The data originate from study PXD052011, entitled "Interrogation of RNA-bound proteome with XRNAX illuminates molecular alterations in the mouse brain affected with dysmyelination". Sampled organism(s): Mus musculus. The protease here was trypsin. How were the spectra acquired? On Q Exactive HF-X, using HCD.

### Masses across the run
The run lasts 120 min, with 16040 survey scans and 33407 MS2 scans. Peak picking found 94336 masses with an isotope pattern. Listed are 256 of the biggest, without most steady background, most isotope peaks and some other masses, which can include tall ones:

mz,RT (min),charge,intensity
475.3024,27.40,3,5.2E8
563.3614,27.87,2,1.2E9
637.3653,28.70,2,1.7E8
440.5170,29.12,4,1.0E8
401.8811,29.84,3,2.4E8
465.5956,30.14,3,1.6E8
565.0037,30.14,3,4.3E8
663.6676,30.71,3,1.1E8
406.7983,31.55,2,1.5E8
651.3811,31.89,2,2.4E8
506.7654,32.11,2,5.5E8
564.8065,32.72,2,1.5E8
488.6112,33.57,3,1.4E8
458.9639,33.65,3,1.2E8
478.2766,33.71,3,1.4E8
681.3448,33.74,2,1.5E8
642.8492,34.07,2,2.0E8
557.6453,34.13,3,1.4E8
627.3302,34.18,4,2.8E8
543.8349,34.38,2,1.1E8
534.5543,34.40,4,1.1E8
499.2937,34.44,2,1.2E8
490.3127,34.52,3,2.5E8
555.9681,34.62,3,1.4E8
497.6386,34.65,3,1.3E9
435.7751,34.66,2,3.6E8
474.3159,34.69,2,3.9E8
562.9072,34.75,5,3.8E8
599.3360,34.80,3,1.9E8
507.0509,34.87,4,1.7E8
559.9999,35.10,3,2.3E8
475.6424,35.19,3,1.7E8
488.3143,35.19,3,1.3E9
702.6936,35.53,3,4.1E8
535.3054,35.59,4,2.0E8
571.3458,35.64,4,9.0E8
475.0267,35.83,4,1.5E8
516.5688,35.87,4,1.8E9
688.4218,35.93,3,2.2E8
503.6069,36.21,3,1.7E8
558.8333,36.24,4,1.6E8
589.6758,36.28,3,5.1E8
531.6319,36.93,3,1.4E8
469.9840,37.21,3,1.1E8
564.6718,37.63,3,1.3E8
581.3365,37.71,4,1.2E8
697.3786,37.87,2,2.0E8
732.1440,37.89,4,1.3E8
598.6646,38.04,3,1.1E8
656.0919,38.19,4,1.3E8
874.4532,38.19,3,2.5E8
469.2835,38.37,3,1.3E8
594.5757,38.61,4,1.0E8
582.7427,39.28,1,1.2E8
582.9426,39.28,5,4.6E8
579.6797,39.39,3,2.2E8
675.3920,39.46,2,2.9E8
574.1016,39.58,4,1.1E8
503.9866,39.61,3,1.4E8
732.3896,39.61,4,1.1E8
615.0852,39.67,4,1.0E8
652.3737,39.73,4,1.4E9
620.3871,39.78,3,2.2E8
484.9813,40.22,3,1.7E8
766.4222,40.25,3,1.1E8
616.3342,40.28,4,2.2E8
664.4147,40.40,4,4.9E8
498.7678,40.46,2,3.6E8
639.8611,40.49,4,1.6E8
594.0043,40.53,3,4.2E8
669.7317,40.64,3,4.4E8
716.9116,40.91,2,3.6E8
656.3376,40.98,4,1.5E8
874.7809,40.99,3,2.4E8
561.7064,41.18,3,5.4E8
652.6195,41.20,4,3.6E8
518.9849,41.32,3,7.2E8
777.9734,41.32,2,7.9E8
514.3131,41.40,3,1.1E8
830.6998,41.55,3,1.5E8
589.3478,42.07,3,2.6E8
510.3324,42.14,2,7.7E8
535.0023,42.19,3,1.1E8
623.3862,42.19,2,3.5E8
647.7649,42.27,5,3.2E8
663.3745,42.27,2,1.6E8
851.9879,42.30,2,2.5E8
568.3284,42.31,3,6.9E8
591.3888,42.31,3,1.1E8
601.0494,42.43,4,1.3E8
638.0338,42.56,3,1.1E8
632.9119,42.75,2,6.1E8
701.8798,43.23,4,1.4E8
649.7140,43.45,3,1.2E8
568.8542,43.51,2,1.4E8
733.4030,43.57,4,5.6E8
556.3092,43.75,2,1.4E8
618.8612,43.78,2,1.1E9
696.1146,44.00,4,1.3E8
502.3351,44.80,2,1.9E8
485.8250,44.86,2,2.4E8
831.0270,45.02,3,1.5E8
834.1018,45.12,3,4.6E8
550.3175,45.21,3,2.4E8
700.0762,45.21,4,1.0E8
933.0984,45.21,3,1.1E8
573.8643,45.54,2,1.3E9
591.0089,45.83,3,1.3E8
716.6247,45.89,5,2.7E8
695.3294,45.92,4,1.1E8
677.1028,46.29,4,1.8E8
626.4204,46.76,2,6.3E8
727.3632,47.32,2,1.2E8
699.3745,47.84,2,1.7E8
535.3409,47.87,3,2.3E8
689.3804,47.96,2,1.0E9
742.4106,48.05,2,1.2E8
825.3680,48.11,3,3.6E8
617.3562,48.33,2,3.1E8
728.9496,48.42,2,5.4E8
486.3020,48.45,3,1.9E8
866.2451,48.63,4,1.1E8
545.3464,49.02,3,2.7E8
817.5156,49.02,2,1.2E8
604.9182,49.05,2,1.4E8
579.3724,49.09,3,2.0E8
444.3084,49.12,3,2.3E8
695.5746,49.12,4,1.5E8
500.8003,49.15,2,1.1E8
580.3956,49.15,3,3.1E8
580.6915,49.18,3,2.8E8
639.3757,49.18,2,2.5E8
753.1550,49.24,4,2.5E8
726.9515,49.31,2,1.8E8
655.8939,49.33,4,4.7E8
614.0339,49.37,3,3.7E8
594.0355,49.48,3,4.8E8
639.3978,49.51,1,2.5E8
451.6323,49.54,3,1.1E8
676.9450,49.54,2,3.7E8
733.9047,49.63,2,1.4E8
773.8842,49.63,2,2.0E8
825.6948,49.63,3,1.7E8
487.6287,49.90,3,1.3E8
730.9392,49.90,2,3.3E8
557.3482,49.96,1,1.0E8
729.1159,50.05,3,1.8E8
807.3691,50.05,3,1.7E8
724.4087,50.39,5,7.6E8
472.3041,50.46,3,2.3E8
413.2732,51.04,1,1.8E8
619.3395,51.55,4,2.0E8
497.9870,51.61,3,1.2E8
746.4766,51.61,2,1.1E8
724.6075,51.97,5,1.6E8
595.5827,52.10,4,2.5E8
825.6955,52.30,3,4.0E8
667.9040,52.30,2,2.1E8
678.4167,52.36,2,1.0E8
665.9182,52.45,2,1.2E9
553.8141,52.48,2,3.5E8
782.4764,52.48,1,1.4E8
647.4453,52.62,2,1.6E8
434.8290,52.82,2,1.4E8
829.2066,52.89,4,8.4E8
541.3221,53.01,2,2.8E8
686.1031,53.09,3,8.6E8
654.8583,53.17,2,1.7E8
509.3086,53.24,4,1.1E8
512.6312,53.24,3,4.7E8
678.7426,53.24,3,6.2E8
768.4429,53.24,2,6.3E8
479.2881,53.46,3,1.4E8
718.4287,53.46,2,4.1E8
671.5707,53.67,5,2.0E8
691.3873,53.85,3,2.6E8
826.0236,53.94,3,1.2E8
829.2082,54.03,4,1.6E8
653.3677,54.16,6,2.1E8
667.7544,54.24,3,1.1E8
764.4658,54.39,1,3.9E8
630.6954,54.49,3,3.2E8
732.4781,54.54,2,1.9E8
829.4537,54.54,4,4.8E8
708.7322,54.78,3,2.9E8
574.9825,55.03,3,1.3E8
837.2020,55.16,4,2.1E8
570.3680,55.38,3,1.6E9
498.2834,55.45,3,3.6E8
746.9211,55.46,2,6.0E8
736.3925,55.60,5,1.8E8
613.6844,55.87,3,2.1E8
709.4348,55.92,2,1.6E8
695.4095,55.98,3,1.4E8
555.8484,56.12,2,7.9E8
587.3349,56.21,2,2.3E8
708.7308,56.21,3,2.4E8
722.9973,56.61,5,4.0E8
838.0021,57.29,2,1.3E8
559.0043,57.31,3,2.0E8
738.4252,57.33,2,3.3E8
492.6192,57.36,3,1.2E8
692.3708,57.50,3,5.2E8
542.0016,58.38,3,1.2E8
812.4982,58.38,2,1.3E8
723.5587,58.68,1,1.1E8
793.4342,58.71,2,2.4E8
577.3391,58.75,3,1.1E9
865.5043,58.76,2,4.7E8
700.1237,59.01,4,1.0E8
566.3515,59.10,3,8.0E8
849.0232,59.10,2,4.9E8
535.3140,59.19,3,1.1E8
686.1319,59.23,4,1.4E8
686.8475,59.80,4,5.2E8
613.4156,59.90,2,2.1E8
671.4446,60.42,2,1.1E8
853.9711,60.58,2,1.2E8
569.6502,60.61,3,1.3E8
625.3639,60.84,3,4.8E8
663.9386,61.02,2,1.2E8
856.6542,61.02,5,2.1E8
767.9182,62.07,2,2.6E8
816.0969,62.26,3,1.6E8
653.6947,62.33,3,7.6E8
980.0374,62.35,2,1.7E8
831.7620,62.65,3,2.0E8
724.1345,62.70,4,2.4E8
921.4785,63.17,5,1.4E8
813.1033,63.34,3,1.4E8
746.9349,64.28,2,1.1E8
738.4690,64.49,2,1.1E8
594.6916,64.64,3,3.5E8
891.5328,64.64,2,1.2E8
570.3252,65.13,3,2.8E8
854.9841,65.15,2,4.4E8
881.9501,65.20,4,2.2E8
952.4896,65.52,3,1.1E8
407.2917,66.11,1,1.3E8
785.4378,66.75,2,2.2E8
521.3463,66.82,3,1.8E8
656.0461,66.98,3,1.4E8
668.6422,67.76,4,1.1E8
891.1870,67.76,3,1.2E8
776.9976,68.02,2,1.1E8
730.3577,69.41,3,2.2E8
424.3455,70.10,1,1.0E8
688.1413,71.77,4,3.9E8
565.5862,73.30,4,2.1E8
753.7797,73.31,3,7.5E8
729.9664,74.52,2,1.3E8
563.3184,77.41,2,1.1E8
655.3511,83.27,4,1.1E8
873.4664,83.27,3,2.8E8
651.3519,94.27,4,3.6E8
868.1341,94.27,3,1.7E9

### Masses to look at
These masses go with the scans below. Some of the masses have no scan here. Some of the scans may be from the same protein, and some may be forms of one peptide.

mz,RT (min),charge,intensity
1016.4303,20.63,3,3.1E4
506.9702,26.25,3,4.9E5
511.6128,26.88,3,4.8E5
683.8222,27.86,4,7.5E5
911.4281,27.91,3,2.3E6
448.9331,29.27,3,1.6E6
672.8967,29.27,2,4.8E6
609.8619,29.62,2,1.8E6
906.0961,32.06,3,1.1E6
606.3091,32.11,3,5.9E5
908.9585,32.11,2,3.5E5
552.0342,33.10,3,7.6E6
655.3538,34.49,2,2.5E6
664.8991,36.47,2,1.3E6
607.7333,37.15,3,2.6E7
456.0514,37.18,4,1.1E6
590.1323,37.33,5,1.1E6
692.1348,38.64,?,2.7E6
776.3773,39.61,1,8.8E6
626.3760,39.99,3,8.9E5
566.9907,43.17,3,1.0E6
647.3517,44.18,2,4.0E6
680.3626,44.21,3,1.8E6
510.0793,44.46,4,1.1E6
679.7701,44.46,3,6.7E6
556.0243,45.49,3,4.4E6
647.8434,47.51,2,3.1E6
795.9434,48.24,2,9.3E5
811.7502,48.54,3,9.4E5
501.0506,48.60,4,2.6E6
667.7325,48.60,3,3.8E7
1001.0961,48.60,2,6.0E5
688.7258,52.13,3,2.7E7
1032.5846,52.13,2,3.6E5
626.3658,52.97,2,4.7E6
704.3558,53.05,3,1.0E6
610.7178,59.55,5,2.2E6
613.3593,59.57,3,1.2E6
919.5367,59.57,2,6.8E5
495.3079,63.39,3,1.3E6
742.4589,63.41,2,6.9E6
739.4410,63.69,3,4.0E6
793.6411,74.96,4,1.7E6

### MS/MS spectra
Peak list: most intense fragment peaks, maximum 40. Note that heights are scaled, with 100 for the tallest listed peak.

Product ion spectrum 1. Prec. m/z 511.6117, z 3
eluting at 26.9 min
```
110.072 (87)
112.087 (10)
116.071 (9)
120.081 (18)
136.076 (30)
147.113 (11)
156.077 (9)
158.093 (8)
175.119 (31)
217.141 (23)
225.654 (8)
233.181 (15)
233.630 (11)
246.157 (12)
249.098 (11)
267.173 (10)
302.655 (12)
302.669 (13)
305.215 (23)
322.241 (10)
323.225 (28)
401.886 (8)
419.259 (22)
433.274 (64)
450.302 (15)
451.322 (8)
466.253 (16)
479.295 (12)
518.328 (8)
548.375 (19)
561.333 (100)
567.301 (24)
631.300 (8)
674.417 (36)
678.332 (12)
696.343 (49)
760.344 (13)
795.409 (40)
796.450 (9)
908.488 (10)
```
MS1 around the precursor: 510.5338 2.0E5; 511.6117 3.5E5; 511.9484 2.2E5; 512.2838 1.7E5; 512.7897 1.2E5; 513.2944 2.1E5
Identified fragments: 175.119 y1 | 246.157 y2 | 631.300 y5 | 760.344 y6 | 433.274 b1 | 561.333 b2 | 674.417 b3 | 158.093 y1-NH3 | 466.253 y4-CH4SO | 567.301 y5-CH4SO | 696.343 y6-CH4SO | 795.409 y7-CH4SO | 110.072 imm(H) | 112.087 imm(R-NH3) | 305.215 whole tag
Candidate: (+304.21)-QQLVETHM(+15.99)AR
ID confidence: 99%
Protein: Amyloid-beta precursor protein (App, P12023)

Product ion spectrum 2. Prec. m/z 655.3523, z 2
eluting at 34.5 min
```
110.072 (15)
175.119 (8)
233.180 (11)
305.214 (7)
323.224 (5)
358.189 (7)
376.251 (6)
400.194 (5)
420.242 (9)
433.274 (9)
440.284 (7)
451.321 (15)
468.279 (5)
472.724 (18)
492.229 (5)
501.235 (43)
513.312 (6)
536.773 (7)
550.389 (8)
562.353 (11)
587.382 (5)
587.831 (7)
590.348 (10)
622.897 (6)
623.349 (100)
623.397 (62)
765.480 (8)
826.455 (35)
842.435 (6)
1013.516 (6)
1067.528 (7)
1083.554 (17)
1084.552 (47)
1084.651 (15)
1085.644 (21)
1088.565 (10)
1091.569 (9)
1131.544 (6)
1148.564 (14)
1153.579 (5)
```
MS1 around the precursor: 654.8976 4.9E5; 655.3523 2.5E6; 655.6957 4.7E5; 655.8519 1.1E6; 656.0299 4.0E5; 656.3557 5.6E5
Identified fragments: 175.119 y1 | 420.242 b1 | 590.348 b3 | 826.455 y8-CH4SO | 562.353 a3 | 623.349 precursor-CH4SO^2 | 305.214 whole tag
Candidate: (+304.21)-DGIM(+15.99)NLNGR
ID confidence: 55%
Protein: Transcription initiation factor IIA subunit 1 (Gtf2a1, Q99PM3), if the peptide is right

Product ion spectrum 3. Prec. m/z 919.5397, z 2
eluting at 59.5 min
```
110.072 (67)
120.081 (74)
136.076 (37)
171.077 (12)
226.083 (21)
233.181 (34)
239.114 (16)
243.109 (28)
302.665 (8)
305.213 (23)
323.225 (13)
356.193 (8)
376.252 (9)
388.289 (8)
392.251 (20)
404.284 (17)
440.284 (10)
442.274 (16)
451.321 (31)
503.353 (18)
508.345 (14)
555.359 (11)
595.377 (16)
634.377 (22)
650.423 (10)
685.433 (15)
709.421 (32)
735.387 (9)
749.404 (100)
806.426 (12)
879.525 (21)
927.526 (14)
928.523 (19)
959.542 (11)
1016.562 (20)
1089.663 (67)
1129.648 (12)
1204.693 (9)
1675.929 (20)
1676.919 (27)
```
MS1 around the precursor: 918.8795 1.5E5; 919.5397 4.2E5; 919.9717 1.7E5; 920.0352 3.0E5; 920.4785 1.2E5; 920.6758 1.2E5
Identified fragments: 451.321 y1 | 508.345 y2 | 595.377 y3 | 709.421 y4 | 879.525 y6 | 1089.663 y8 | 1204.693 y9 | 392.251 b1 | 634.377 b3 | 749.404 b4 | 959.542 b6 | 1016.562 b7 | 1129.648 b8 | 305.213 whole tag
Candidate: (+304.21)-SLEDPLGINSGK(+304.21)
ID confidence: 90%
Protein: Integrin alpha-1 (Itga1, Q3V3R4)

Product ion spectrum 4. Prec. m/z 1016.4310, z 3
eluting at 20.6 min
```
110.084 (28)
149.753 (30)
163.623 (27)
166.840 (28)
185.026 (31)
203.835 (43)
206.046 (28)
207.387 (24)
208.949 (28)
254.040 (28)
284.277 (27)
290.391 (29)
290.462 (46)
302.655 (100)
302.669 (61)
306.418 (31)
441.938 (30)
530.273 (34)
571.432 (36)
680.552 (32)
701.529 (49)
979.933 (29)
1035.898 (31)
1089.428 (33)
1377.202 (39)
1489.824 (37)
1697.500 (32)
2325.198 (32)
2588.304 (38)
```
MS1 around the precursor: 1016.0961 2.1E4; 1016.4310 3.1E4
Identified fragments: none made
Candidate: unidentified

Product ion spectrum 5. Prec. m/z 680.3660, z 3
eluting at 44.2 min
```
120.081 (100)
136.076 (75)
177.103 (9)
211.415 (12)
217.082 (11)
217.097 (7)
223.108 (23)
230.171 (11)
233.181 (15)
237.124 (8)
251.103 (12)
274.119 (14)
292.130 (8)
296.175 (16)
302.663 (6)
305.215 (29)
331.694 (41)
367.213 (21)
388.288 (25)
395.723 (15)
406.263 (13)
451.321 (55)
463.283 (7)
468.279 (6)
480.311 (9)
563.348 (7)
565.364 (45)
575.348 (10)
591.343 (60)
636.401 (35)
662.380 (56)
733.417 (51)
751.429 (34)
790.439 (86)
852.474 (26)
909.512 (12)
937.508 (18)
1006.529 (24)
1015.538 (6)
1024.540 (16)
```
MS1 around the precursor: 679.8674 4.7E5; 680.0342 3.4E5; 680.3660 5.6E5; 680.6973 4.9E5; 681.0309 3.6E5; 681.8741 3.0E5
Identified fragments: 451.321 y1 | 565.364 y2 | 636.401 y3 | 751.429 y4 | 852.474 y5 | 1015.538 y6 | 406.263 b1 | 463.283 b2 | 591.343 b3 | 662.380 b4 | 733.417 b5 | 790.439 b6 | 937.508 b7 | 1024.540 b8 | 367.213 y4-H2O^2 | 1006.529 b8-H2O | 563.348 a3 | 909.512 a7 | 217.082 internal-TD | 223.108 internal-SY-CO | 251.103 internal-SY | 274.119 internal-GFS-H2O | 292.130 internal-GFS | 120.081 imm(F) | 136.076 imm(Y) | 305.215 whole tag
Candidate: (+304.21)-TGQAAGFSYTDANK(+304.21)
ID confidence: 99%
Protein: Cytochrome c, somatic (Cycs, P62897)

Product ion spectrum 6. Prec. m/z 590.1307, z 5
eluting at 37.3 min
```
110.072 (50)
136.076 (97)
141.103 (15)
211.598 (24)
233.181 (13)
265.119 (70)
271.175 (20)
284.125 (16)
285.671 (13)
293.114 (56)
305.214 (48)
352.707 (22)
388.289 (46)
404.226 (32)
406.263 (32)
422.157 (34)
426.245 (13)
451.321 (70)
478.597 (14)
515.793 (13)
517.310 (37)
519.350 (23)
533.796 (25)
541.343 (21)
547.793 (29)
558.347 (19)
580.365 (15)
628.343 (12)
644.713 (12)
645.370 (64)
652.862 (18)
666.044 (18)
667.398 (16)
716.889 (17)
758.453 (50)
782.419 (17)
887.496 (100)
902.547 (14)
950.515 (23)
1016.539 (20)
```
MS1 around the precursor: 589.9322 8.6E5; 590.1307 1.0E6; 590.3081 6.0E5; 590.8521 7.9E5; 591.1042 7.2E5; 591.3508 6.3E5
Identified fragments: 451.321 y1 | 580.365 y2 | 667.398 y3 | 782.419 y4 | 950.515 y6 | 406.263 b1 | 519.350 b2 | 547.793 b7^2 | 652.862 b9^2 | 716.889 b10^2 | 666.044 b12^3 | 284.125 internal-PAD | 902.547 internal-PIQMK(+304.21) | 110.072 imm(H) | 305.214 whole tag
Candidate: (+304.21)-TLPGM(+15.99)HHPIQMK(+304.21)PADSEK(+304.21) picked at isotope +1
ID confidence: 65%
Not ruled out: (+304.21)-TLP(+15.99)GMHHPIQMK(+304.21)PADSEK(+304.21) picked at isotope +1 (confidence 30%)
Protein: CUGBP Elav-like family member 2 (Celf2, Q9Z0H4)

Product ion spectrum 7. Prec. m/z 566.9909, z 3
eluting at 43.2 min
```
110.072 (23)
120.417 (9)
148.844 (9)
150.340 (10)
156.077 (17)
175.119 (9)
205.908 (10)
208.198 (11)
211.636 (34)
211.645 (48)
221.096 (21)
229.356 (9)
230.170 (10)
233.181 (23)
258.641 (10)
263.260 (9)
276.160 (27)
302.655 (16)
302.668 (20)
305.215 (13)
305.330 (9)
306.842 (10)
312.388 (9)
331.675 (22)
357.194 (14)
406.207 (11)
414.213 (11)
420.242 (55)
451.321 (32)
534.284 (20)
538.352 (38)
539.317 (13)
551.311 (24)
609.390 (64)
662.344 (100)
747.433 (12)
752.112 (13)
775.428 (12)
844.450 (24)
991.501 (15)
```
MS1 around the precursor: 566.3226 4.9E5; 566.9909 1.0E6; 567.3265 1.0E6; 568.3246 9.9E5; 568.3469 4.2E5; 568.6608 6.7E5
Identified fragments: 451.321 y1 | 538.352 y2 | 609.390 y3 | 420.242 b1 | 534.284 b2 | 662.344 b3 | 775.428 b4 | 991.501 b6 | 844.450 b5-H2O | 747.433 a4 | 305.215 whole tag
Candidate: (+304.21)-DNQLSEVASK(+304.21)
ID confidence: 99%
Protein: EG331392 protein (Gm5124, B2RQA0)

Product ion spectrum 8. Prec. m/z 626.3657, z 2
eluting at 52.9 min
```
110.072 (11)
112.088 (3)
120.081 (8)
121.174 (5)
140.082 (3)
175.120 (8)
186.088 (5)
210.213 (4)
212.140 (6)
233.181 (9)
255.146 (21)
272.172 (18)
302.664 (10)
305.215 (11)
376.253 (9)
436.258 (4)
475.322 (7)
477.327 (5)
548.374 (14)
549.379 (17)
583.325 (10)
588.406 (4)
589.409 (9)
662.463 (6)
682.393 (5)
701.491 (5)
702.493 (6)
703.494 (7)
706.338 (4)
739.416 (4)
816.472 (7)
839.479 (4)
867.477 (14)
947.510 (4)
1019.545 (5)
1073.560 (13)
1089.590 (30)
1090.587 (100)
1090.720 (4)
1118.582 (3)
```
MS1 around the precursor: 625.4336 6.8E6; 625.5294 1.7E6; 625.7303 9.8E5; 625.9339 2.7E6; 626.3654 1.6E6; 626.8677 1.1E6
Identified fragments: 175.120 y1 | 272.172 y2 | 816.472 y7 | 436.258 b1 | 583.325 b2 | 682.393 b3 | 739.416 b4 | 867.477 b5 | 255.146 y2-NH3 | 839.479 a5 | 112.088 imm(R-NH3) | 120.081 imm(F) | 305.215 whole tag
Candidate: (+304.21)-MFVGQIPR
ID confidence: 99%
Protein: CUGBP Elav-like family member 2 (Celf2, Q9Z0H4)

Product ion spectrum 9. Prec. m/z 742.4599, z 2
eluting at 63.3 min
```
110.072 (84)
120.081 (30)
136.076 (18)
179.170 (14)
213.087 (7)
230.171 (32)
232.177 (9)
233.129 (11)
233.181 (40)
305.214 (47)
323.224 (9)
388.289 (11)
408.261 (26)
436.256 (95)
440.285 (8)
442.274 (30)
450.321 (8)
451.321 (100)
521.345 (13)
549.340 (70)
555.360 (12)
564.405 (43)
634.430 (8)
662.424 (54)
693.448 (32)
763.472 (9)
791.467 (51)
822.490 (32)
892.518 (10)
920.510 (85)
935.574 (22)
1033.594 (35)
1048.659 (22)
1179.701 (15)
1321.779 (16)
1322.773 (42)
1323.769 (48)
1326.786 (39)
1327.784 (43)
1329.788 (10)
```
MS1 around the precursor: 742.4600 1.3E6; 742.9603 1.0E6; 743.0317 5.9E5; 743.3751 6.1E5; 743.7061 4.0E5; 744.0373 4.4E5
Identified fragments: 451.321 y1 | 564.405 y2 | 693.448 y3 | 822.490 y4 | 935.574 y5 | 1048.659 y6 | 436.256 b1 | 549.340 b2 | 662.424 b3 | 791.467 b4 | 920.510 b5 | 1033.594 b6 | 408.261 a1 | 521.345 a2 | 634.430 a3 | 763.472 a4 | 892.518 a5 | 305.214 whole tag
Candidate: (+304.21)-MLLEEIK(+304.21)
ID confidence: 99%
Protein: Transcriptional regulator ATRX (Atrx, Q61687)

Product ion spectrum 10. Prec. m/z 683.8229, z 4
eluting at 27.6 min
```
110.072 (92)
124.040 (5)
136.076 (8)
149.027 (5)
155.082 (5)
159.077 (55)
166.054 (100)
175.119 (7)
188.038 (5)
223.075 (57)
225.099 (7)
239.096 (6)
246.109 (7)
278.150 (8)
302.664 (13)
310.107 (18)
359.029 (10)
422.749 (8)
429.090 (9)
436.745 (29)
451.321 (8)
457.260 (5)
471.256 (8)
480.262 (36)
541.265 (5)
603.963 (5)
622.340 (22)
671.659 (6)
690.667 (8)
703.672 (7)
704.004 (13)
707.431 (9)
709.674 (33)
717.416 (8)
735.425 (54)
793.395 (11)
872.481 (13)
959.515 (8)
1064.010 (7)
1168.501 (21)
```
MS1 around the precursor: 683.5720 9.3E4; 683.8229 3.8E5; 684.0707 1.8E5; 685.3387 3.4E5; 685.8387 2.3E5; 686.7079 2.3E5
Identified fragments: 166.054 y1 | 223.075 y2 | 310.107 y3 | 622.340 b3 | 735.425 b4 | 872.481 b5 | 436.745 b5^2 | 959.515 b6 | 480.262 b6^2 | 671.659 b17^3 | 690.667 b18^3 | 1064.010 b19^2 | 709.674 b19^3 | 159.077 y2-CH4SO | 246.109 y3-CH4SO | 541.265 y6-CH4SO | 717.416 b4-H2O | 471.256 b6-H2O^2 | 793.395 b13-H2O^2 | 707.431 a4 | 155.082 internal-GP | 225.099 internal-HS | 110.072 imm(H)
Candidate: (+304.21)-ETSLHSPSNTSASHSQGGGPPTSGM(+15.99) picked at isotope +1
ID confidence: 90%
Protein: Synaptophysin-like protein 1 (Sypl1, O09117)

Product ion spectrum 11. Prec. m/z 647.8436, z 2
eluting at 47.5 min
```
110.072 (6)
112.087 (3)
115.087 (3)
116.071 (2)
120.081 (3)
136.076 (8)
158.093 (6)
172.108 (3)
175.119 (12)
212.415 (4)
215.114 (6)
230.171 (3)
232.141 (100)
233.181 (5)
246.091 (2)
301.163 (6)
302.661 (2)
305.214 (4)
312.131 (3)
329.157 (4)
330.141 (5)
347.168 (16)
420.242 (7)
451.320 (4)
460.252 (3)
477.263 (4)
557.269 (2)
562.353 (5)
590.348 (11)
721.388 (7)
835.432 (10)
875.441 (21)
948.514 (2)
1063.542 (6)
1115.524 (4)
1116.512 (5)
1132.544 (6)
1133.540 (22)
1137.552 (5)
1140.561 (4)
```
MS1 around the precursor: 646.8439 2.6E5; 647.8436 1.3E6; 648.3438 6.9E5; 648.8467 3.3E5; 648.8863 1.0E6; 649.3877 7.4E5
Identified fragments: 175.119 y1 | 232.141 y2 | 347.168 y3 | 460.252 y4 | 875.441 y8 | 420.242 b1 | 477.263 b2 | 590.348 b3 | 721.388 b4 | 835.432 b5 | 948.514 b6 | 1063.542 b7 | 158.093 y1-NH3 | 215.114 y2-NH3 | 329.157 y3-H2O | 330.141 y3-NH3 | 557.269 y5-NH3 | 562.353 a3 | 246.091 internal-MN | 112.087 imm(R-NH3) | 305.214 whole tag
Candidate: (+304.21)-DGIMNLN(+0.98)GR
ID confidence: 99%
Protein: Transcription initiation factor IIA subunit 1 (Gtf2a1, Q99PM3)

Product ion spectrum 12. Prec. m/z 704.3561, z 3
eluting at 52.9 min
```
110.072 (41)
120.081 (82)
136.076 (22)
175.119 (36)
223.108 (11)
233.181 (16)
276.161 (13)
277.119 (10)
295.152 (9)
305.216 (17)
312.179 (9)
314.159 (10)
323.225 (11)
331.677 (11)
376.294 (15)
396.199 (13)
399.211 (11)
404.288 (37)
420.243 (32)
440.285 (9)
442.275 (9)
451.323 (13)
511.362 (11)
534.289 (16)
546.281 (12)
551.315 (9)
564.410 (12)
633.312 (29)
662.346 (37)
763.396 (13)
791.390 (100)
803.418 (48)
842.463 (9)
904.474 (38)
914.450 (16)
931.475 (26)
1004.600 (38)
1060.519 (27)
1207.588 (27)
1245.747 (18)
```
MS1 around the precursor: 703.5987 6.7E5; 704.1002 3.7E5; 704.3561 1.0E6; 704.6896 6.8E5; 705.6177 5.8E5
Identified fragments: 175.119 y1 | 312.179 y2 | 399.211 y3 | 546.281 y4 | 633.312 y5 | 803.418 y7 | 931.475 y8 | 1060.519 y9 | 1207.588 y10 | 420.243 b1 | 534.289 b2 | 662.346 b3 | 791.390 b4 | 904.474 b5 | 295.152 y2-NH3 | 914.450 y8-NH3 | 763.396 a4 | 277.119 internal-FE | 110.072 imm(H) | 120.081 imm(F) | 305.216 whole tag
Candidate: (+304.21)-DNQELFEQGLSFSHR
ID confidence: 99%
Protein: Large ribosomal subunit protein mL44 (Mrpl44, Q9CY73)

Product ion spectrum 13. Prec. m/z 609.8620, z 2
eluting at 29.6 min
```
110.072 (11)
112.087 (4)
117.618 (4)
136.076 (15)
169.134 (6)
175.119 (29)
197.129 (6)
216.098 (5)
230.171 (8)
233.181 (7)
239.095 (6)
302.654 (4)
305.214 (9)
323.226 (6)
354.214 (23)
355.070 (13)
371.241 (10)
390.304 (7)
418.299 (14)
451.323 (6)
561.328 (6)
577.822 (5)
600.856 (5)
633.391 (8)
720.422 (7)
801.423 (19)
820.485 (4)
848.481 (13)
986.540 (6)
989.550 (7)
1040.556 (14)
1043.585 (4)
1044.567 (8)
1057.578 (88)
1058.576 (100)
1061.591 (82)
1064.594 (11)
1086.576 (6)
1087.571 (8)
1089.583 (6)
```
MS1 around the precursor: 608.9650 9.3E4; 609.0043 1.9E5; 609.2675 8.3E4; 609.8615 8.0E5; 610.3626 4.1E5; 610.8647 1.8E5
Identified fragments: 175.119 y1 | 371.241 y3 | 801.423 y7 | 418.299 b1 | 633.391 b3 | 720.422 b4 | 848.481 b5 | 354.214 y3-NH3 | 390.304 a1 | 820.485 a5 | 600.856 precursor-H2O^2 | 112.087 imm(R-NH3) | 305.214 whole tag
Candidate: (+304.21)-ISQSQPVR
ID confidence: 98%
Protein: E3 ubiquitin-protein ligase UBR5 (Ubr5, Q80TP3)

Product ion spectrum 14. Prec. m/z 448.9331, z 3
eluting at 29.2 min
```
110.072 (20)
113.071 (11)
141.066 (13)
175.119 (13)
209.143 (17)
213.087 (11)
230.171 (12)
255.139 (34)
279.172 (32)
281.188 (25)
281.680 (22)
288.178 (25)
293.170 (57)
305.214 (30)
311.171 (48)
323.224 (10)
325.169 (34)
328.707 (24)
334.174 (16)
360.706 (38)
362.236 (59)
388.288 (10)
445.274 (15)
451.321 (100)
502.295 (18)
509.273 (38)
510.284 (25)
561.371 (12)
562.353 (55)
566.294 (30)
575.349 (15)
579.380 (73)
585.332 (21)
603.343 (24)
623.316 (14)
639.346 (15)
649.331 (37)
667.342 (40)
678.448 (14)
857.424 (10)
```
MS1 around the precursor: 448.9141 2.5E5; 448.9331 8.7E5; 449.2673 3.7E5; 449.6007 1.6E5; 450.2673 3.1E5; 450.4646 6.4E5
Identified fragments: 451.321 y1 | 579.380 y2 | 678.448 y3 | 362.236 b1 | 509.273 b2 | 566.294 b3 | 667.342 b4 | 561.371 y2-H2O | 562.353 y2-NH3 | 281.680 y2-NH3^2 | 445.274 b2-CH4SO | 502.295 b3-CH4SO | 603.343 b4-CH4SO | 649.331 b4-H2O | 639.346 a4 | 305.214 whole tag
Candidate: (+304.21)-GM(+15.99)GTVQK(+304.21)
ID confidence: 99%
Protein: Large ribosomal subunit protein eL21 (Rpl21, O09167)

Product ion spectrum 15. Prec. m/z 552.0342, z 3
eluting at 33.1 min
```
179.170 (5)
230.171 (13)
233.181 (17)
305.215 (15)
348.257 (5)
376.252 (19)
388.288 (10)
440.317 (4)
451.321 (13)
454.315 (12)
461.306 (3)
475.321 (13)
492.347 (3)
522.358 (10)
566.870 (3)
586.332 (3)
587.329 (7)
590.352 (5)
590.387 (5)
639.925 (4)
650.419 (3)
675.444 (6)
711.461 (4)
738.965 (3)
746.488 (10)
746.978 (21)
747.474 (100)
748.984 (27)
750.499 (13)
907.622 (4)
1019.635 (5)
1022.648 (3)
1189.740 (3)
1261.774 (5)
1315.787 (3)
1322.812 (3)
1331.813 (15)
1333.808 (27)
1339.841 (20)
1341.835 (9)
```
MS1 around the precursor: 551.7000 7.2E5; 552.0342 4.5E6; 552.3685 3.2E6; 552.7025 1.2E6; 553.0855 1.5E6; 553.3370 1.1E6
Identified fragments: 451.321 y1 | 522.358 y2 | 650.419 y3 | 747.474 y4 | 590.387 y5^2 | 639.925 y6^2 | 376.252 b1 | 475.321 b2 | 907.622 b3 | 454.315 b3^2 | 566.870 b5^2 | 348.257 a1 | 305.215 whole tag
Candidate: (+304.21)-AVK(+304.21)PQAK(+304.21)
ID confidence: 99%
Protein: EG331392 protein (Gm5124, B2RQA0)

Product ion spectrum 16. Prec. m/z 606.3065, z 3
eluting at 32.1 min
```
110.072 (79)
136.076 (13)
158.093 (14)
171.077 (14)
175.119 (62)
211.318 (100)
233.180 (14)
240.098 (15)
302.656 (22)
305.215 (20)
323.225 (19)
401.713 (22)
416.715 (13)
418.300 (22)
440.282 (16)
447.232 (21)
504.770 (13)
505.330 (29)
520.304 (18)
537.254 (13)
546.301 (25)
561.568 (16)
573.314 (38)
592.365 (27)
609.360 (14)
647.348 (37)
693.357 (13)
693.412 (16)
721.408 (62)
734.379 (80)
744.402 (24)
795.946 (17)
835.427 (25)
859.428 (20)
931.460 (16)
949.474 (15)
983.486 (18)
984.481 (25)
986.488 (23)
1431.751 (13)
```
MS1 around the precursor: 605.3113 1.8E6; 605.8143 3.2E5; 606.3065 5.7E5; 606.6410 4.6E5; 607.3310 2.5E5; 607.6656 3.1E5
Identified fragments: 175.119 y1 | 447.232 y4 | 546.301 y5 | 647.348 y6 | 734.379 y7 | 835.427 y8 | 949.474 y9 | 418.300 b1 | 505.330 b2 | 592.365 b3 | 721.408 b4 | 158.093 y1-NH3 | 931.460 y9-H2O | 693.412 a4 | 305.215 whole tag
Candidate: (+304.21)-LSSEM(+15.99)NTSTVNSAR
ID confidence: 99%
Protein: Lamin-B1 (Lmnb1, P14733)

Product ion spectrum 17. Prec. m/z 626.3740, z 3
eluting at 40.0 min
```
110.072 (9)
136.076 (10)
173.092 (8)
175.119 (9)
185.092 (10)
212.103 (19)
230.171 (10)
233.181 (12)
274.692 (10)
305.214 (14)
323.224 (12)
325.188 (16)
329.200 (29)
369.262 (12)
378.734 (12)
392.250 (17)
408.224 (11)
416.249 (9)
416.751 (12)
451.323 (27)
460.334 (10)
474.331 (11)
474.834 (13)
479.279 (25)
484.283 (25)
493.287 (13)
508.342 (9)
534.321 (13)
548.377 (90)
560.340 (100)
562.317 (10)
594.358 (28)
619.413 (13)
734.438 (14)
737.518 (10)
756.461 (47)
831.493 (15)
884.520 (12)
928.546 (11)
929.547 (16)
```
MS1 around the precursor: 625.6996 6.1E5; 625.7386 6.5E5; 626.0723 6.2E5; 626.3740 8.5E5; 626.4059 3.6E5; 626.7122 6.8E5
Identified fragments: 451.323 y1 | 548.377 y2 | 274.692 y2^2 | 619.413 y3 | 392.250 b1 | 560.340 b3 | 756.461 b5 | 884.520 b6 | 734.438 y12-H2O^2 | 173.092 internal-TA | 325.188 internal-PVQ | 305.214 whole tag
Candidate: (+304.21)-SPAPVQTATTAPK(+304.21)
ID confidence: 99%
Protein: Eukaryotic translation initiation factor 4 gamma 3 (Eif4g3, Q80XI3)

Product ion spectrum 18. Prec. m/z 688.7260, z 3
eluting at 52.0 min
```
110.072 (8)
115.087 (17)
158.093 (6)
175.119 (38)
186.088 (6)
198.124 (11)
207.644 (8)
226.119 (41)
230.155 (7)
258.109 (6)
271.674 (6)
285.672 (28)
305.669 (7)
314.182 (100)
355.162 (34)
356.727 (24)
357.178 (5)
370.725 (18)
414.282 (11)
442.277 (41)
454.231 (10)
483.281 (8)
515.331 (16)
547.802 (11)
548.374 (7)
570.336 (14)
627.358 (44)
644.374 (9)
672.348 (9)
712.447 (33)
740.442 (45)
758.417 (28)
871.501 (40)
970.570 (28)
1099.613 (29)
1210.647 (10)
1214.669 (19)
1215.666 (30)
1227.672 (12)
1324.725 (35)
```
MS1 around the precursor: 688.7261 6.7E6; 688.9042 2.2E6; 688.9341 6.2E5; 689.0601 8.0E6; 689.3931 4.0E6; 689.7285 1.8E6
Identified fragments: 175.119 y1 | 515.331 y4 | 644.374 y5 | 758.417 y6 | 871.501 y7 | 970.570 y8 | 1099.613 y9 | 1227.672 y10 | 1324.725 y11 | 442.277 b1 | 570.336 b2 | 285.672 b2^2 | 627.358 b3 | 314.182 b3^2 | 740.442 b4 | 370.725 b4^2 | 483.281 b6^2 | 547.802 b7^2 | 158.093 y1-NH3 | 1210.647 y10-NH3 | 305.669 b3-NH3^2 | 414.282 a1 | 712.447 a4 | 186.088 internal-QG | 198.124 internal-PQ-CO | 226.119 internal-PQ | 258.109 internal-QE | 355.162 internal-PQE | 357.178 internal-QEV | 454.231 internal-PQEV | 110.072 imm(H)
Candidate: (+304.21)-HQGLPQEVLNENLLR
ID confidence: 99%
Protein: Alpha-S1-casein (CSN1S1, P02662, Bos taurus), a common contaminant

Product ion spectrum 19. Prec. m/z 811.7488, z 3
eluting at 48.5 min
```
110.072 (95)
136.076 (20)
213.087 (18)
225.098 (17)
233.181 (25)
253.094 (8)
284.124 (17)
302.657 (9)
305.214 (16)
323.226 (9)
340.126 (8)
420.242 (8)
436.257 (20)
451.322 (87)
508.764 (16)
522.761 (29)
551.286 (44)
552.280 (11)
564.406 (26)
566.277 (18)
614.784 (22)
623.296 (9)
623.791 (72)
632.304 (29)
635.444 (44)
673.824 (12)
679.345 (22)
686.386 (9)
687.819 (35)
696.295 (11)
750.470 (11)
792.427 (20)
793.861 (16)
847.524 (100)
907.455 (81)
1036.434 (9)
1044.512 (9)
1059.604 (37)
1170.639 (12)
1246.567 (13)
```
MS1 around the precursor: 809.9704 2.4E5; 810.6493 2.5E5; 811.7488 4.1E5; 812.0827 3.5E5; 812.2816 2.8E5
Identified fragments: 451.322 y1 | 564.406 y2 | 635.444 y3 | 750.470 y4 | 847.524 y5 | 1059.604 y7 | 436.257 b1 | 551.286 b2 | 679.345 b4 | 792.427 b5 | 907.455 b6 | 1044.512 b7 | 522.761 b7^2 | 566.277 b8^2 | 1246.567 b9 | 623.791 b9^2 | 687.819 b10^2 | 793.861 b12^2 | 1170.639 y8-NH3 | 614.784 b9-H2O^2 | 213.087 internal-PD | 225.098 internal-HS | 253.094 internal-DH | 284.124 internal-PDA | 340.126 internal-DHS | 110.072 imm(H) | 305.214 whole tag
Candidate: (+304.21)-MN(+0.98)GALDHSDQPDPDAIK(+304.21)
ID confidence: 99%
Protein: CUGBP Elav-like family member 2 (Celf2, Q9Z0H4)

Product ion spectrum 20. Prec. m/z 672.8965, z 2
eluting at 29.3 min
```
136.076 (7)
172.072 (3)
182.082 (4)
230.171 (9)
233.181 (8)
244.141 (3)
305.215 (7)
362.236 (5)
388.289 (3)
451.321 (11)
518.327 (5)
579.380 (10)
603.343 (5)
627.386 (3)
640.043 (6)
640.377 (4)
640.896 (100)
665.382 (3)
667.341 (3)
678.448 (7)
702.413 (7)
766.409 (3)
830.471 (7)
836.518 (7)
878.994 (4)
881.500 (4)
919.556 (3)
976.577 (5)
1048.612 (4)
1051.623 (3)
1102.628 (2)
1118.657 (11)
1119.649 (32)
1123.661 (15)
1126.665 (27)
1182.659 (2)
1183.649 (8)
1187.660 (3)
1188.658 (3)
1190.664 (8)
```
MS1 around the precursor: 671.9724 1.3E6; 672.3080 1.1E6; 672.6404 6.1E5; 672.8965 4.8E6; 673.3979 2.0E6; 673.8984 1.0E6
Same neutral mass as scan 14, at another charge and at about the same time. The peaks in common include scan 14's b1, b4, y1, y2 and y3.
Identified fragments: 451.321 y1 | 579.380 y2 | 678.448 y3 | 836.518 y5 | 362.236 b1 | 667.341 b4 | 766.409 b5 | 919.556 y6-CH4SO | 603.343 b4-CH4SO | 702.413 b5-CH4SO | 830.471 b6-CH4SO | 640.896 precursor-CH4SO^2 | 305.215 whole tag
Candidate: (+304.21)-GM(+15.99)GTVQK(+304.21)
ID confidence: 90%
Protein: Large ribosomal subunit protein eL21 (Rpl21, O09167)

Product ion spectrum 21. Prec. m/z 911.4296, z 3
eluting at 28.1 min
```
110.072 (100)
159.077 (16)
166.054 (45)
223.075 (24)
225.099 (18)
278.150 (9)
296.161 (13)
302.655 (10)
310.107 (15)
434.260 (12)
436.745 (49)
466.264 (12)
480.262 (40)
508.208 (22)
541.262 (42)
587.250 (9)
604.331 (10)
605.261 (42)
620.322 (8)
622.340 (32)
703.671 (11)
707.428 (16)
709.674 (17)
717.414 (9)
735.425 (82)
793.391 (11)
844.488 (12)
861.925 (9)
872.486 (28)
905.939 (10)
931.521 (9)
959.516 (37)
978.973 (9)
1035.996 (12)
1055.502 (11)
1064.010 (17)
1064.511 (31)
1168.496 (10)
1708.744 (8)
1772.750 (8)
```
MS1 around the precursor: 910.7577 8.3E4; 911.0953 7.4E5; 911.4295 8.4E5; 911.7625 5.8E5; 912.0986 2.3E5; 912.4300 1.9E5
Identified fragments: 166.054 y1 | 223.075 y2 | 310.107 y3 | 508.208 y5 | 605.261 y6 | 1772.750 y19 | 434.260 b1 | 622.340 b3 | 735.425 b4 | 872.486 b5 | 436.745 b5^2 | 959.516 b6 | 480.262 b6^2 | 1064.010 b19^2 | 159.077 y2-CH4SO | 541.262 y6-CH4SO | 587.250 y6-H2O | 604.331 b3-H2O | 717.414 b4-H2O | 620.322 b9-H2O^2 | 793.391 b13-H2O^2 | 861.925 b14-H2O^2 | 905.939 b15-NH3^2 | 1055.502 b19-NH3^2 | 707.428 a4 | 844.488 a5 | 931.521 a6 | 225.099 internal-HS | 278.150 internal-PPT-H2O | 296.161 internal-PPT | 110.072 imm(H) | 1064.511 b19^2 iso1
Candidate: (+304.21)-ETSLHSPSNTSASHSQGGGPPTSGM(+15.99) picked at isotope +1
ID confidence: 85%
Protein: Synaptophysin-like protein 1 (Sypl1, O09117)

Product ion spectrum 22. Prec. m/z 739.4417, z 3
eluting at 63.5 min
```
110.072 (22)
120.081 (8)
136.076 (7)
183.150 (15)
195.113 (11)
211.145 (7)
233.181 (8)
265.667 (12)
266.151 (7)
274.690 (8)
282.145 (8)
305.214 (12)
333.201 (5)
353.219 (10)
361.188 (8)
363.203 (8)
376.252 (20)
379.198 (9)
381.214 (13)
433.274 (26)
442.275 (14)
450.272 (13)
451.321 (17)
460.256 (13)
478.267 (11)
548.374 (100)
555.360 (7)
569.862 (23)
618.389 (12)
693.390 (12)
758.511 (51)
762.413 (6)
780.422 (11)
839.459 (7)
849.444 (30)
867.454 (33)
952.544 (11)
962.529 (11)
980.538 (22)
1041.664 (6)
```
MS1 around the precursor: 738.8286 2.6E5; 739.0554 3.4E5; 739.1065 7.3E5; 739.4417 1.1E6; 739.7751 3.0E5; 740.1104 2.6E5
Identified fragments: 451.321 y1 | 548.374 y2 | 274.690 y2^2 | 758.511 y4 | 1041.664 y7 | 569.862 y8^2 | 618.389 y9^2 | 376.252 b1 | 433.274 b2 | 693.390 b4 | 780.422 b5 | 867.454 b6 | 980.538 b7 | 762.413 b5-H2O | 849.444 b6-H2O | 962.529 b7-H2O | 839.459 a6 | 952.544 a7 | 183.150 internal-LP-CO | 195.113 internal-PP | 211.145 internal-LP | 282.145 internal-PPS | 379.198 internal-PPPS | 381.214 internal-PPSV | 478.267 internal-PPPSV | 136.076 imm(Y) | 305.214 whole tag
Candidate: (+304.21)-AGPYSSLPPPSVPLPK(+304.21) picked at isotope +1
ID confidence: 99%
Protein: EG331392 protein (Gm5124, B2RQA0)

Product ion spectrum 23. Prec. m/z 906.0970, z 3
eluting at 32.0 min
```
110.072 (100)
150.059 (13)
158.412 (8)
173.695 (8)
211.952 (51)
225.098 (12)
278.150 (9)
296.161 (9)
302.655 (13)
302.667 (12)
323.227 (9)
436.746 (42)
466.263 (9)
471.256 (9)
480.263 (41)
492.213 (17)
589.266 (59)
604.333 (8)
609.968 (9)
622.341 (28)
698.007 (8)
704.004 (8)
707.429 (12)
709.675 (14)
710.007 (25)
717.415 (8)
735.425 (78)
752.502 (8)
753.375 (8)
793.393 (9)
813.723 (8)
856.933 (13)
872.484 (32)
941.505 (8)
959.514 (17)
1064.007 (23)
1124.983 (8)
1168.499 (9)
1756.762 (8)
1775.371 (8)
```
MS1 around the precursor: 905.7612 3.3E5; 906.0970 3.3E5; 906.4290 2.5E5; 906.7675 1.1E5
Identified fragments: 150.059 y1 | 492.213 y5 | 589.266 y6 | 1756.762 y19 | 622.341 b3 | 735.425 b4 | 872.484 b5 | 436.746 b5^2 | 959.514 b6 | 480.263 b6^2 | 1064.007 b19^2 | 604.333 b3-H2O | 717.415 b4-H2O | 941.505 b6-H2O | 471.256 b6-H2O^2 | 793.393 b13-H2O^2 | 707.429 a4 | 225.098 internal-HS | 278.150 internal-PPT-H2O | 296.161 internal-PPT | 110.072 imm(H)
Candidate: (+304.21)-ETSLHSPSNTSASHSQGGGPPTSGM picked at isotope +1
ID confidence: 90%
Protein: Synaptophysin-like protein 1 (Sypl1, O09117)

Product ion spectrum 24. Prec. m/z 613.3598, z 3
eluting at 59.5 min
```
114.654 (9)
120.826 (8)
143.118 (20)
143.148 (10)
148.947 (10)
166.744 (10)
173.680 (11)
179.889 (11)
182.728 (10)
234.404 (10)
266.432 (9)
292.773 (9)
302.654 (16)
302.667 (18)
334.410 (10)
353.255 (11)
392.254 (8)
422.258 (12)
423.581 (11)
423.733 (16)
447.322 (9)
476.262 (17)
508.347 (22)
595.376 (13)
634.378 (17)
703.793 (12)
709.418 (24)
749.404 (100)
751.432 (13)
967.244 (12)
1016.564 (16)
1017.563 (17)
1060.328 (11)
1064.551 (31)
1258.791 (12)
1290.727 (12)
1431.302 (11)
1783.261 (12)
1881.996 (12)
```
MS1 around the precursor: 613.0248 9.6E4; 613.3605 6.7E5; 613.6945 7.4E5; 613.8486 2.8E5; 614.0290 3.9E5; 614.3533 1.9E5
Same neutral mass as scan 3, in a different charge state and at about the same time. Shared peaks include scan 3's b1, b3, b4, b7, y2, y3 and y4.
Identified fragments: 508.347 y2 | 595.376 y3 | 709.418 y4 | 392.254 b1 | 634.378 b3 | 749.404 b4 | 1016.564 b7 | 1017.563 b7 iso1
Candidate: (+304.21)-SLEDPLGINSGK(+304.21)
ID confidence: 99%
Protein: Integrin alpha-1 (Itga1, Q3V3R4)

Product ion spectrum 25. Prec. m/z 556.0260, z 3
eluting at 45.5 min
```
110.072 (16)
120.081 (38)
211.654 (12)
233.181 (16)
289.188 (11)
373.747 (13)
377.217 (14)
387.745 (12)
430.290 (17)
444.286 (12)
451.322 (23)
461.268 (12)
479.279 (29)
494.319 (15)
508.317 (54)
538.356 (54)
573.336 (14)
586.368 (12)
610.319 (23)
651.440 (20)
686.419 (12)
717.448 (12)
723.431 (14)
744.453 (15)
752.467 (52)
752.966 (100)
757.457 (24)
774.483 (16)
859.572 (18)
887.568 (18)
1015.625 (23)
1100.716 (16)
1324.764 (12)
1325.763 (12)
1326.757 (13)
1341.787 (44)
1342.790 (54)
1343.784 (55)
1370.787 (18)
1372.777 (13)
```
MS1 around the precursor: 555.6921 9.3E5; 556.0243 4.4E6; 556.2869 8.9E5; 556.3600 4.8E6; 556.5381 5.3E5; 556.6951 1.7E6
Identified fragments: 451.322 y1 | 538.356 y2 | 651.440 y3 | 774.483 b4 | 387.745 b4^2 | 887.568 b5 | 444.286 b5^2 | 1015.625 b6 | 508.317 b6^2 | 573.336 b2-NH3 | 686.419 b3-NH3 | 757.457 b4-NH3 | 859.572 a5
Candidate: (+304.21)-RELAIQISK(+304.21)
ID confidence: 99%
Protein: Integrin alpha-1 (Itga1, Q3V3R4)

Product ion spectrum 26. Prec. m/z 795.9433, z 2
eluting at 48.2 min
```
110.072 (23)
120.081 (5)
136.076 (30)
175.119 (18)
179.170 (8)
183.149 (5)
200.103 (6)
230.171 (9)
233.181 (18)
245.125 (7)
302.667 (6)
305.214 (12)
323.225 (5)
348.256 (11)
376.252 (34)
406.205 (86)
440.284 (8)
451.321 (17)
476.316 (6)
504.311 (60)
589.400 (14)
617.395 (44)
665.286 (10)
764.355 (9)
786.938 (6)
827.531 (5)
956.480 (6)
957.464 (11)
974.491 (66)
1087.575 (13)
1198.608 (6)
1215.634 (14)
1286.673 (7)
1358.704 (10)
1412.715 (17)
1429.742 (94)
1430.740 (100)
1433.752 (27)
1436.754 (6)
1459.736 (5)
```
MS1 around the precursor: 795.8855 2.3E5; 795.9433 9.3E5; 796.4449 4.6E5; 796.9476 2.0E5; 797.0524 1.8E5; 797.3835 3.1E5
Identified fragments: 175.119 y1 | 406.205 y4 | 665.286 y7 | 764.355 y8 | 974.491 y10 | 1087.575 y11 | 1215.634 y12 | 376.252 b1 | 504.311 b2 | 617.395 b3 | 827.531 b5 | 245.125 y2-NH3 | 956.480 y10-H2O | 957.464 y10-NH3 | 1198.608 y12-NH3 | 348.256 a1 | 476.316 a2 | 589.400 a3 | 786.938 precursor-H2O^2 | 305.214 whole tag
Candidate: (+304.21)-AQIPIVGSN(+0.98)GSSR
ID confidence: 98%
Protein: Sodium- and chloride-dependent glycine transporter 1 (Slc6a9, P28571)

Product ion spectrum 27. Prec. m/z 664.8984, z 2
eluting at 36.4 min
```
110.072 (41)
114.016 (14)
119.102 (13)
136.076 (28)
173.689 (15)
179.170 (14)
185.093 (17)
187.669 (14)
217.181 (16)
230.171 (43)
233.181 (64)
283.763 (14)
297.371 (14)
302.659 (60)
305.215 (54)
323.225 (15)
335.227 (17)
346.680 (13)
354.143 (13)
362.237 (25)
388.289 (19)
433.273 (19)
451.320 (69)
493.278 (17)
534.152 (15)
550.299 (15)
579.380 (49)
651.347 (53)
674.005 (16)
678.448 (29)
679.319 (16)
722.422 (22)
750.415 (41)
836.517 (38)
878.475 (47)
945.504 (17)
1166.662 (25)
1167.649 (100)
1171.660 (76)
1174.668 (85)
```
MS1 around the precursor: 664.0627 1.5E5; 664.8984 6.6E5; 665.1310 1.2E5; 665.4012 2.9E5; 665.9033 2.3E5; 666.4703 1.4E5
Relative to scan 14, the neutral mass is about 16.00 Da lighter. The peaks in common include scan 14's b1, y1, y2 and y3. Moved by the same mass: scan 14's b2 to 493.278, b3 to 550.299, b4 to 651.347.
Identified fragments: 451.320 y1 | 579.380 y2 | 678.448 y3 | 836.517 y5 | 362.237 b1 | 493.278 b2 | 550.299 b3 | 651.347 b4 | 750.415 b5 | 878.475 b6 | 722.422 a5 | 305.215 whole tag
Candidate: (+304.21)-GMGTVQK(+304.21)
ID confidence: 99%
Protein: Large ribosomal subunit protein eL21 (Rpl21, O09167)

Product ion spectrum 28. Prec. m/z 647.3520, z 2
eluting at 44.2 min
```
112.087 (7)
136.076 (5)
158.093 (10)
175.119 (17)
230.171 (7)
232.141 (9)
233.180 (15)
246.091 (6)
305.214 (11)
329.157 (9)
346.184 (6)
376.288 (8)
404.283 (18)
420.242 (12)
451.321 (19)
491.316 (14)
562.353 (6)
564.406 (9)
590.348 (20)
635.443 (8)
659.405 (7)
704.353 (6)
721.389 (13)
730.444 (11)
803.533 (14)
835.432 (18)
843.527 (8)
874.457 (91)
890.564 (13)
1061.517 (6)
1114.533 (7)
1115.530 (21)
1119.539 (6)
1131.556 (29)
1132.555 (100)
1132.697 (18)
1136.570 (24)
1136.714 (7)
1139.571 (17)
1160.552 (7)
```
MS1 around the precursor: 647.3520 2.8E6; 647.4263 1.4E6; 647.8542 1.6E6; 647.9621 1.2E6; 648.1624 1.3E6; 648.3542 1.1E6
Compared with scan 11, the neutral mass is about 0.98 Da lighter. Recurring here: that scan's b1, b3, b4, b5, y1 and y2. Shifted by that mass: that scan's y3 to 346.184, y8 to 874.457.
Identified fragments: 175.119 y1 | 232.141 y2 | 346.184 y3 | 704.353 y6 | 874.457 y8 | 420.242 b1 | 590.348 b3 | 721.389 b4 | 835.432 b5 | 158.093 y1-NH3 | 329.157 y3-NH3 | 562.353 a3 | 112.087 imm(R-NH3) | 305.214 whole tag
Candidate: (+304.21)-DGIMNLNGR
ID confidence: 99%
Protein: Transcription initiation factor IIA subunit 1 (Gtf2a1, Q99PM3)

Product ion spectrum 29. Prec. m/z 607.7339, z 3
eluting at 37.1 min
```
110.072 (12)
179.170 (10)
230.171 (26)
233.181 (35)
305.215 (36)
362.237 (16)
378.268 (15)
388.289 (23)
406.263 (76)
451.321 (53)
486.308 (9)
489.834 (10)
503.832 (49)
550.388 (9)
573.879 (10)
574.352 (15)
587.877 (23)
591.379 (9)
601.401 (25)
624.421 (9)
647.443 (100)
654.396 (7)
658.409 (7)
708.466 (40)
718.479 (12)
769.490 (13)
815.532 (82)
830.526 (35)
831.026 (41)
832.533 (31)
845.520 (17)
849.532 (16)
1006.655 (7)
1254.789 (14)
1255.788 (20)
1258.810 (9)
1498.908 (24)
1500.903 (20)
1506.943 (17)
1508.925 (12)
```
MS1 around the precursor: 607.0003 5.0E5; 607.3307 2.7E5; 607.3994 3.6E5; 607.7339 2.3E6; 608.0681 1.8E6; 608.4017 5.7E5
Identified fragments: 451.321 y1 | 550.388 y2 | 647.443 y3 | 718.479 y4 | 815.532 y5 | 624.421 y6^2 | 708.466 y8^2 | 406.263 b1 | 574.352 b3 | 1006.655 b4 | 503.832 b4^2 | 587.877 b6^2 | 378.268 a1 | 601.401 internal-PAK(+304.21) | 769.490 internal-PAK(+304.21)PA | 305.215 whole tag
Candidate: (+304.21)-TPAK(+304.21)PAPVK(+304.21)
ID confidence: 99%
Protein: EG331392 protein (Gm5124, B2RQA0)

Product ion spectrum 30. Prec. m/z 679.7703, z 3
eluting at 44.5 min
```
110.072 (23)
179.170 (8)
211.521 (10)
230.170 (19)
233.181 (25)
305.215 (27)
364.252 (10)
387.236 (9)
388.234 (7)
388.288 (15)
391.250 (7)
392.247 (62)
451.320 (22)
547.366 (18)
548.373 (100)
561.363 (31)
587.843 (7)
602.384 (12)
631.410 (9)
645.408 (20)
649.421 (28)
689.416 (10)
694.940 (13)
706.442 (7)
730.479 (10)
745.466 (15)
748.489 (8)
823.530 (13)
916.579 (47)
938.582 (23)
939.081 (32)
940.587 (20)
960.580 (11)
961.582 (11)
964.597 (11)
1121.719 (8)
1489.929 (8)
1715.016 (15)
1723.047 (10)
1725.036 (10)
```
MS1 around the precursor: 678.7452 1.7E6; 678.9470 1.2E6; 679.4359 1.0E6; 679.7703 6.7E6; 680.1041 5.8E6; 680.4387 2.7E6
Identified fragments: 451.320 y1 | 548.373 y2 | 649.421 y3 | 748.489 y4 | 916.579 y6 | 823.530 y10^2 | 392.247 b1 | 602.384 b3 | 689.416 b4 | 1121.719 b5 | 561.363 b5^2 | 645.408 b7^2 | 694.940 b8^2 | 1489.929 b9 | 745.466 b9^2 | 631.410 y3-H2O | 730.479 y4-H2O | 364.252 a1 | 305.215 whole tag
Candidate: (+304.21)-SPLSK(+304.21)PAVTPK(+304.21)
ID confidence: 99%
Protein: EG331392 protein (Gm5124, B2RQA0)

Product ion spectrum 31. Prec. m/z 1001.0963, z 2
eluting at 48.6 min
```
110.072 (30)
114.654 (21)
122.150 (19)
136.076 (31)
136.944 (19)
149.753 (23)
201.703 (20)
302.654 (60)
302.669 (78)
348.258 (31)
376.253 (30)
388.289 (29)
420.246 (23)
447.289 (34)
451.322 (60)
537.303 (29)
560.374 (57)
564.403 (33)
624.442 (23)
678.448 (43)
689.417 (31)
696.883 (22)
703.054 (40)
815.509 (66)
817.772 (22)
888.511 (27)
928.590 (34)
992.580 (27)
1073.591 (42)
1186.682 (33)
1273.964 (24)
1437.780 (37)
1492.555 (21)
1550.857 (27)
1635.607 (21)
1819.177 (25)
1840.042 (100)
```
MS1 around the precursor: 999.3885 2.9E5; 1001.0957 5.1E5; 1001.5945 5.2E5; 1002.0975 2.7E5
Identified fragments: 451.322 y1 | 564.403 y2 | 678.448 y3 | 815.509 y4 | 928.590 y5 | 376.253 b1 | 447.289 b2 | 560.374 b3 | 689.417 b4 | 888.511 b6 | 1073.591 b8 | 1186.682 b9 | 1437.780 b11 | 1550.857 b12 | 348.258 a1 | 992.580 precursor-NH3^2 | 110.072 imm(H)
Candidate: (+304.21)-AALEAQNALHNIK(+304.21)
ID confidence: 99%
Protein: CUGBP Elav-like family member 2 (Celf2, Q9Z0H4)

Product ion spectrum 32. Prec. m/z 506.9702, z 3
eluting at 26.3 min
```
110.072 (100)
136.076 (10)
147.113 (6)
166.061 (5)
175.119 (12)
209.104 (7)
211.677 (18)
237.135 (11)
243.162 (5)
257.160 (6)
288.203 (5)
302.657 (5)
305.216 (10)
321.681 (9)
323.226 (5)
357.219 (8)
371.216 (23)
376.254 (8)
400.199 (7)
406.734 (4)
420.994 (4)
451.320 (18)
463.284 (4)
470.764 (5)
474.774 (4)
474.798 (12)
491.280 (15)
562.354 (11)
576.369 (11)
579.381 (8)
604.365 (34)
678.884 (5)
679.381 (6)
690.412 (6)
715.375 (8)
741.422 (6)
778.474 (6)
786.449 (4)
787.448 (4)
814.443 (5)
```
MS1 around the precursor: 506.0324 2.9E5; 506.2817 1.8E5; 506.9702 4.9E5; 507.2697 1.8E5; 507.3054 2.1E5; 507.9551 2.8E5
Identified fragments: 451.320 y1 | 579.381 y2 | 778.474 y4 | 491.280 b2 | 604.365 b3 | 741.422 b4 | 371.216 b4^2 | 406.734 b5^2 | 470.764 b6^2 | 562.354 y2-NH3 | 690.412 y3-NH3 | 463.284 a2 | 576.369 a3 | 209.104 internal-HA | 110.072 imm(H) | 305.216 whole tag
Candidate: (+304.21)-EGIHAQQK(+304.21)
ID confidence: 99%
Protein: Alpha-S1-casein (CSN1S1, P02662, Bos taurus), a common contaminant

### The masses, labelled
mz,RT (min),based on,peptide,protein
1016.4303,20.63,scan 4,unknown,-
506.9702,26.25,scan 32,(+304.21)-EGIHAQQK(+304.21),"CSN1S1 of Bos taurus, a contaminant"
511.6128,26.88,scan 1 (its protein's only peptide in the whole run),(+304.21)-QQLVETHM(+15.99)AR,App (rests on one peptide)
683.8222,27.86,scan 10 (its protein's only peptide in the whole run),(+304.21)-ETSLHSPSNTSASHSQGGGPPTSGM(+15.99) picked at isotope +1,Sypl1 (rests on one peptide)
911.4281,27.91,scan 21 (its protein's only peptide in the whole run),(+304.21)-ETSLHSPSNTSASHSQGGGPPTSGM(+15.99) picked at isotope +1,Sypl1 (rests on one peptide)
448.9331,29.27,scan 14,(+304.21)-GM(+15.99)GTVQK(+304.21),Rpl21
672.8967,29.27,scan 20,(+304.21)-GM(+15.99)GTVQK(+304.21),Rpl21
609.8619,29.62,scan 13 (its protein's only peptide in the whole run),(+304.21)-ISQSQPVR,Ubr5 (rests on one peptide)
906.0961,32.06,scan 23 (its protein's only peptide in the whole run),(+304.21)-ETSLHSPSNTSASHSQGGGPPTSGM picked at isotope +1,Sypl1 (rests on one peptide)
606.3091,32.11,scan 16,(+304.21)-LSSEM(+15.99)NTSTVNSAR,Lmnb1
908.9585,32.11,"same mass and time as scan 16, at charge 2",(+304.21)-LSSEM(+15.99)NTSTVNSAR,Lmnb1
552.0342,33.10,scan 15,(+304.21)-AVK(+304.21)PQAK(+304.21),EG331392 protein (B2RQA0)
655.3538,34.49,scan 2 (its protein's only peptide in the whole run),(+304.21)-DGIM(+15.99)NLNGR (uncertain),"Gtf2a1, if the peptide is right (rests on one peptide)"
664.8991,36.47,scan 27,(+304.21)-GMGTVQK(+304.21),Rpl21
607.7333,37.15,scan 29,(+304.21)-TPAK(+304.21)PAPVK(+304.21),EG331392 protein (B2RQA0)
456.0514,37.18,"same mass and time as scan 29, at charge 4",(+304.21)-TPAK(+304.21)PAPVK(+304.21),EG331392 protein (B2RQA0)
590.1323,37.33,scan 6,(+304.21)-TLPGM(+15.99)HHPIQMK(+304.21)PADSEK(+304.21) picked at isotope +1 (site uncertain),Celf2
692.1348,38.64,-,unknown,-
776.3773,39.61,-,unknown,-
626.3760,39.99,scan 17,(+304.21)-SPAPVQTATTAPK(+304.21),Eif4g3
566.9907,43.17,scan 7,(+304.21)-DNQLSEVASK(+304.21),EG331392 protein (B2RQA0)
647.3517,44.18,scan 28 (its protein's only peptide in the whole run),(+304.21)-DGIMNLNGR,Gtf2a1 (rests on one peptide)
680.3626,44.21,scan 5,(+304.21)-TGQAAGFSYTDANK(+304.21),Cycs
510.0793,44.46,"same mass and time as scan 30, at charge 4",(+304.21)-SPLSK(+304.21)PAVTPK(+304.21),EG331392 protein (B2RQA0)
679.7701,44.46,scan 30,(+304.21)-SPLSK(+304.21)PAVTPK(+304.21),EG331392 protein (B2RQA0)
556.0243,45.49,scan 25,(+304.21)-RELAIQISK(+304.21),Itga1
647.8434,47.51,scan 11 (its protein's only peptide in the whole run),(+304.21)-DGIMNLN(+0.98)GR,Gtf2a1 (rests on one peptide)
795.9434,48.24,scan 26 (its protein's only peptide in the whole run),(+304.21)-AQIPIVGSN(+0.98)GSSR,Slc6a9 (rests on one peptide)
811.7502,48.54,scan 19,(+304.21)-MN(+0.98)GALDHSDQPDPDAIK(+304.21),Celf2
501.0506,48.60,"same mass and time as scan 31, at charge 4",(+304.21)-AALEAQNALHNIK(+304.21),Celf2
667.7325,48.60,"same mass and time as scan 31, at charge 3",(+304.21)-AALEAQNALHNIK(+304.21),Celf2
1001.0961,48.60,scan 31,(+304.21)-AALEAQNALHNIK(+304.21),Celf2
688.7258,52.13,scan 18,(+304.21)-HQGLPQEVLNENLLR,"CSN1S1 of Bos taurus, a contaminant"
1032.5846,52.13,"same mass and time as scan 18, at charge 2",(+304.21)-HQGLPQEVLNENLLR,"CSN1S1 of Bos taurus, a contaminant"
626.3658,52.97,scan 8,(+304.21)-MFVGQIPR,Celf2
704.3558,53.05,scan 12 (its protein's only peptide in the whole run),(+304.21)-DNQELFEQGLSFSHR,Mrpl44 (rests on one peptide)
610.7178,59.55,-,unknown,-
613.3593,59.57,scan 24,(+304.21)-SLEDPLGINSGK(+304.21),Itga1
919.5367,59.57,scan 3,(+304.21)-SLEDPLGINSGK(+304.21),Itga1
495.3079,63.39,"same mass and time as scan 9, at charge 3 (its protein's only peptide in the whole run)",(+304.21)-MLLEEIK(+304.21),Atrx (rests on one peptide)
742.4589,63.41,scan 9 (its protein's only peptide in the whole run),(+304.21)-MLLEEIK(+304.21),Atrx (rests on one peptide)
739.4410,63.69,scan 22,(+304.21)-AGPYSSLPPPSVPLPK(+304.21) picked at isotope +1,EG331392 protein (B2RQA0)
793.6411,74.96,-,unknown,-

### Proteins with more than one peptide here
- Scans 3, 24 and 25: 2 peptides of Integrin alpha-1 (Itga1, Q3V3R4). These scans cover residues 1033-1044 and 1125-1133 of its 1179 residues.
- Scans 6, 8, 19 and 31: 4 peptides of CUGBP Elav-like family member 2 (Celf2, Q9Z0H4). These scans cover residues 25-49 and 95-125 of its 508 residues.
- Scans 7, 15, 22, 29 and 30: 5 peptides of EG331392 protein (Gm5124, B2RQA0). These scans cover residues 24-33, 153-159, 298-313, 357-365 and 394-404 of its 509 residues.
- Scans 18 and 32: 2 peptides of Alpha-S1-casein (CSN1S1, P02662, Bos taurus), a common contaminant. These scans cover residues 23-37 and 140-147 of its 214 residues.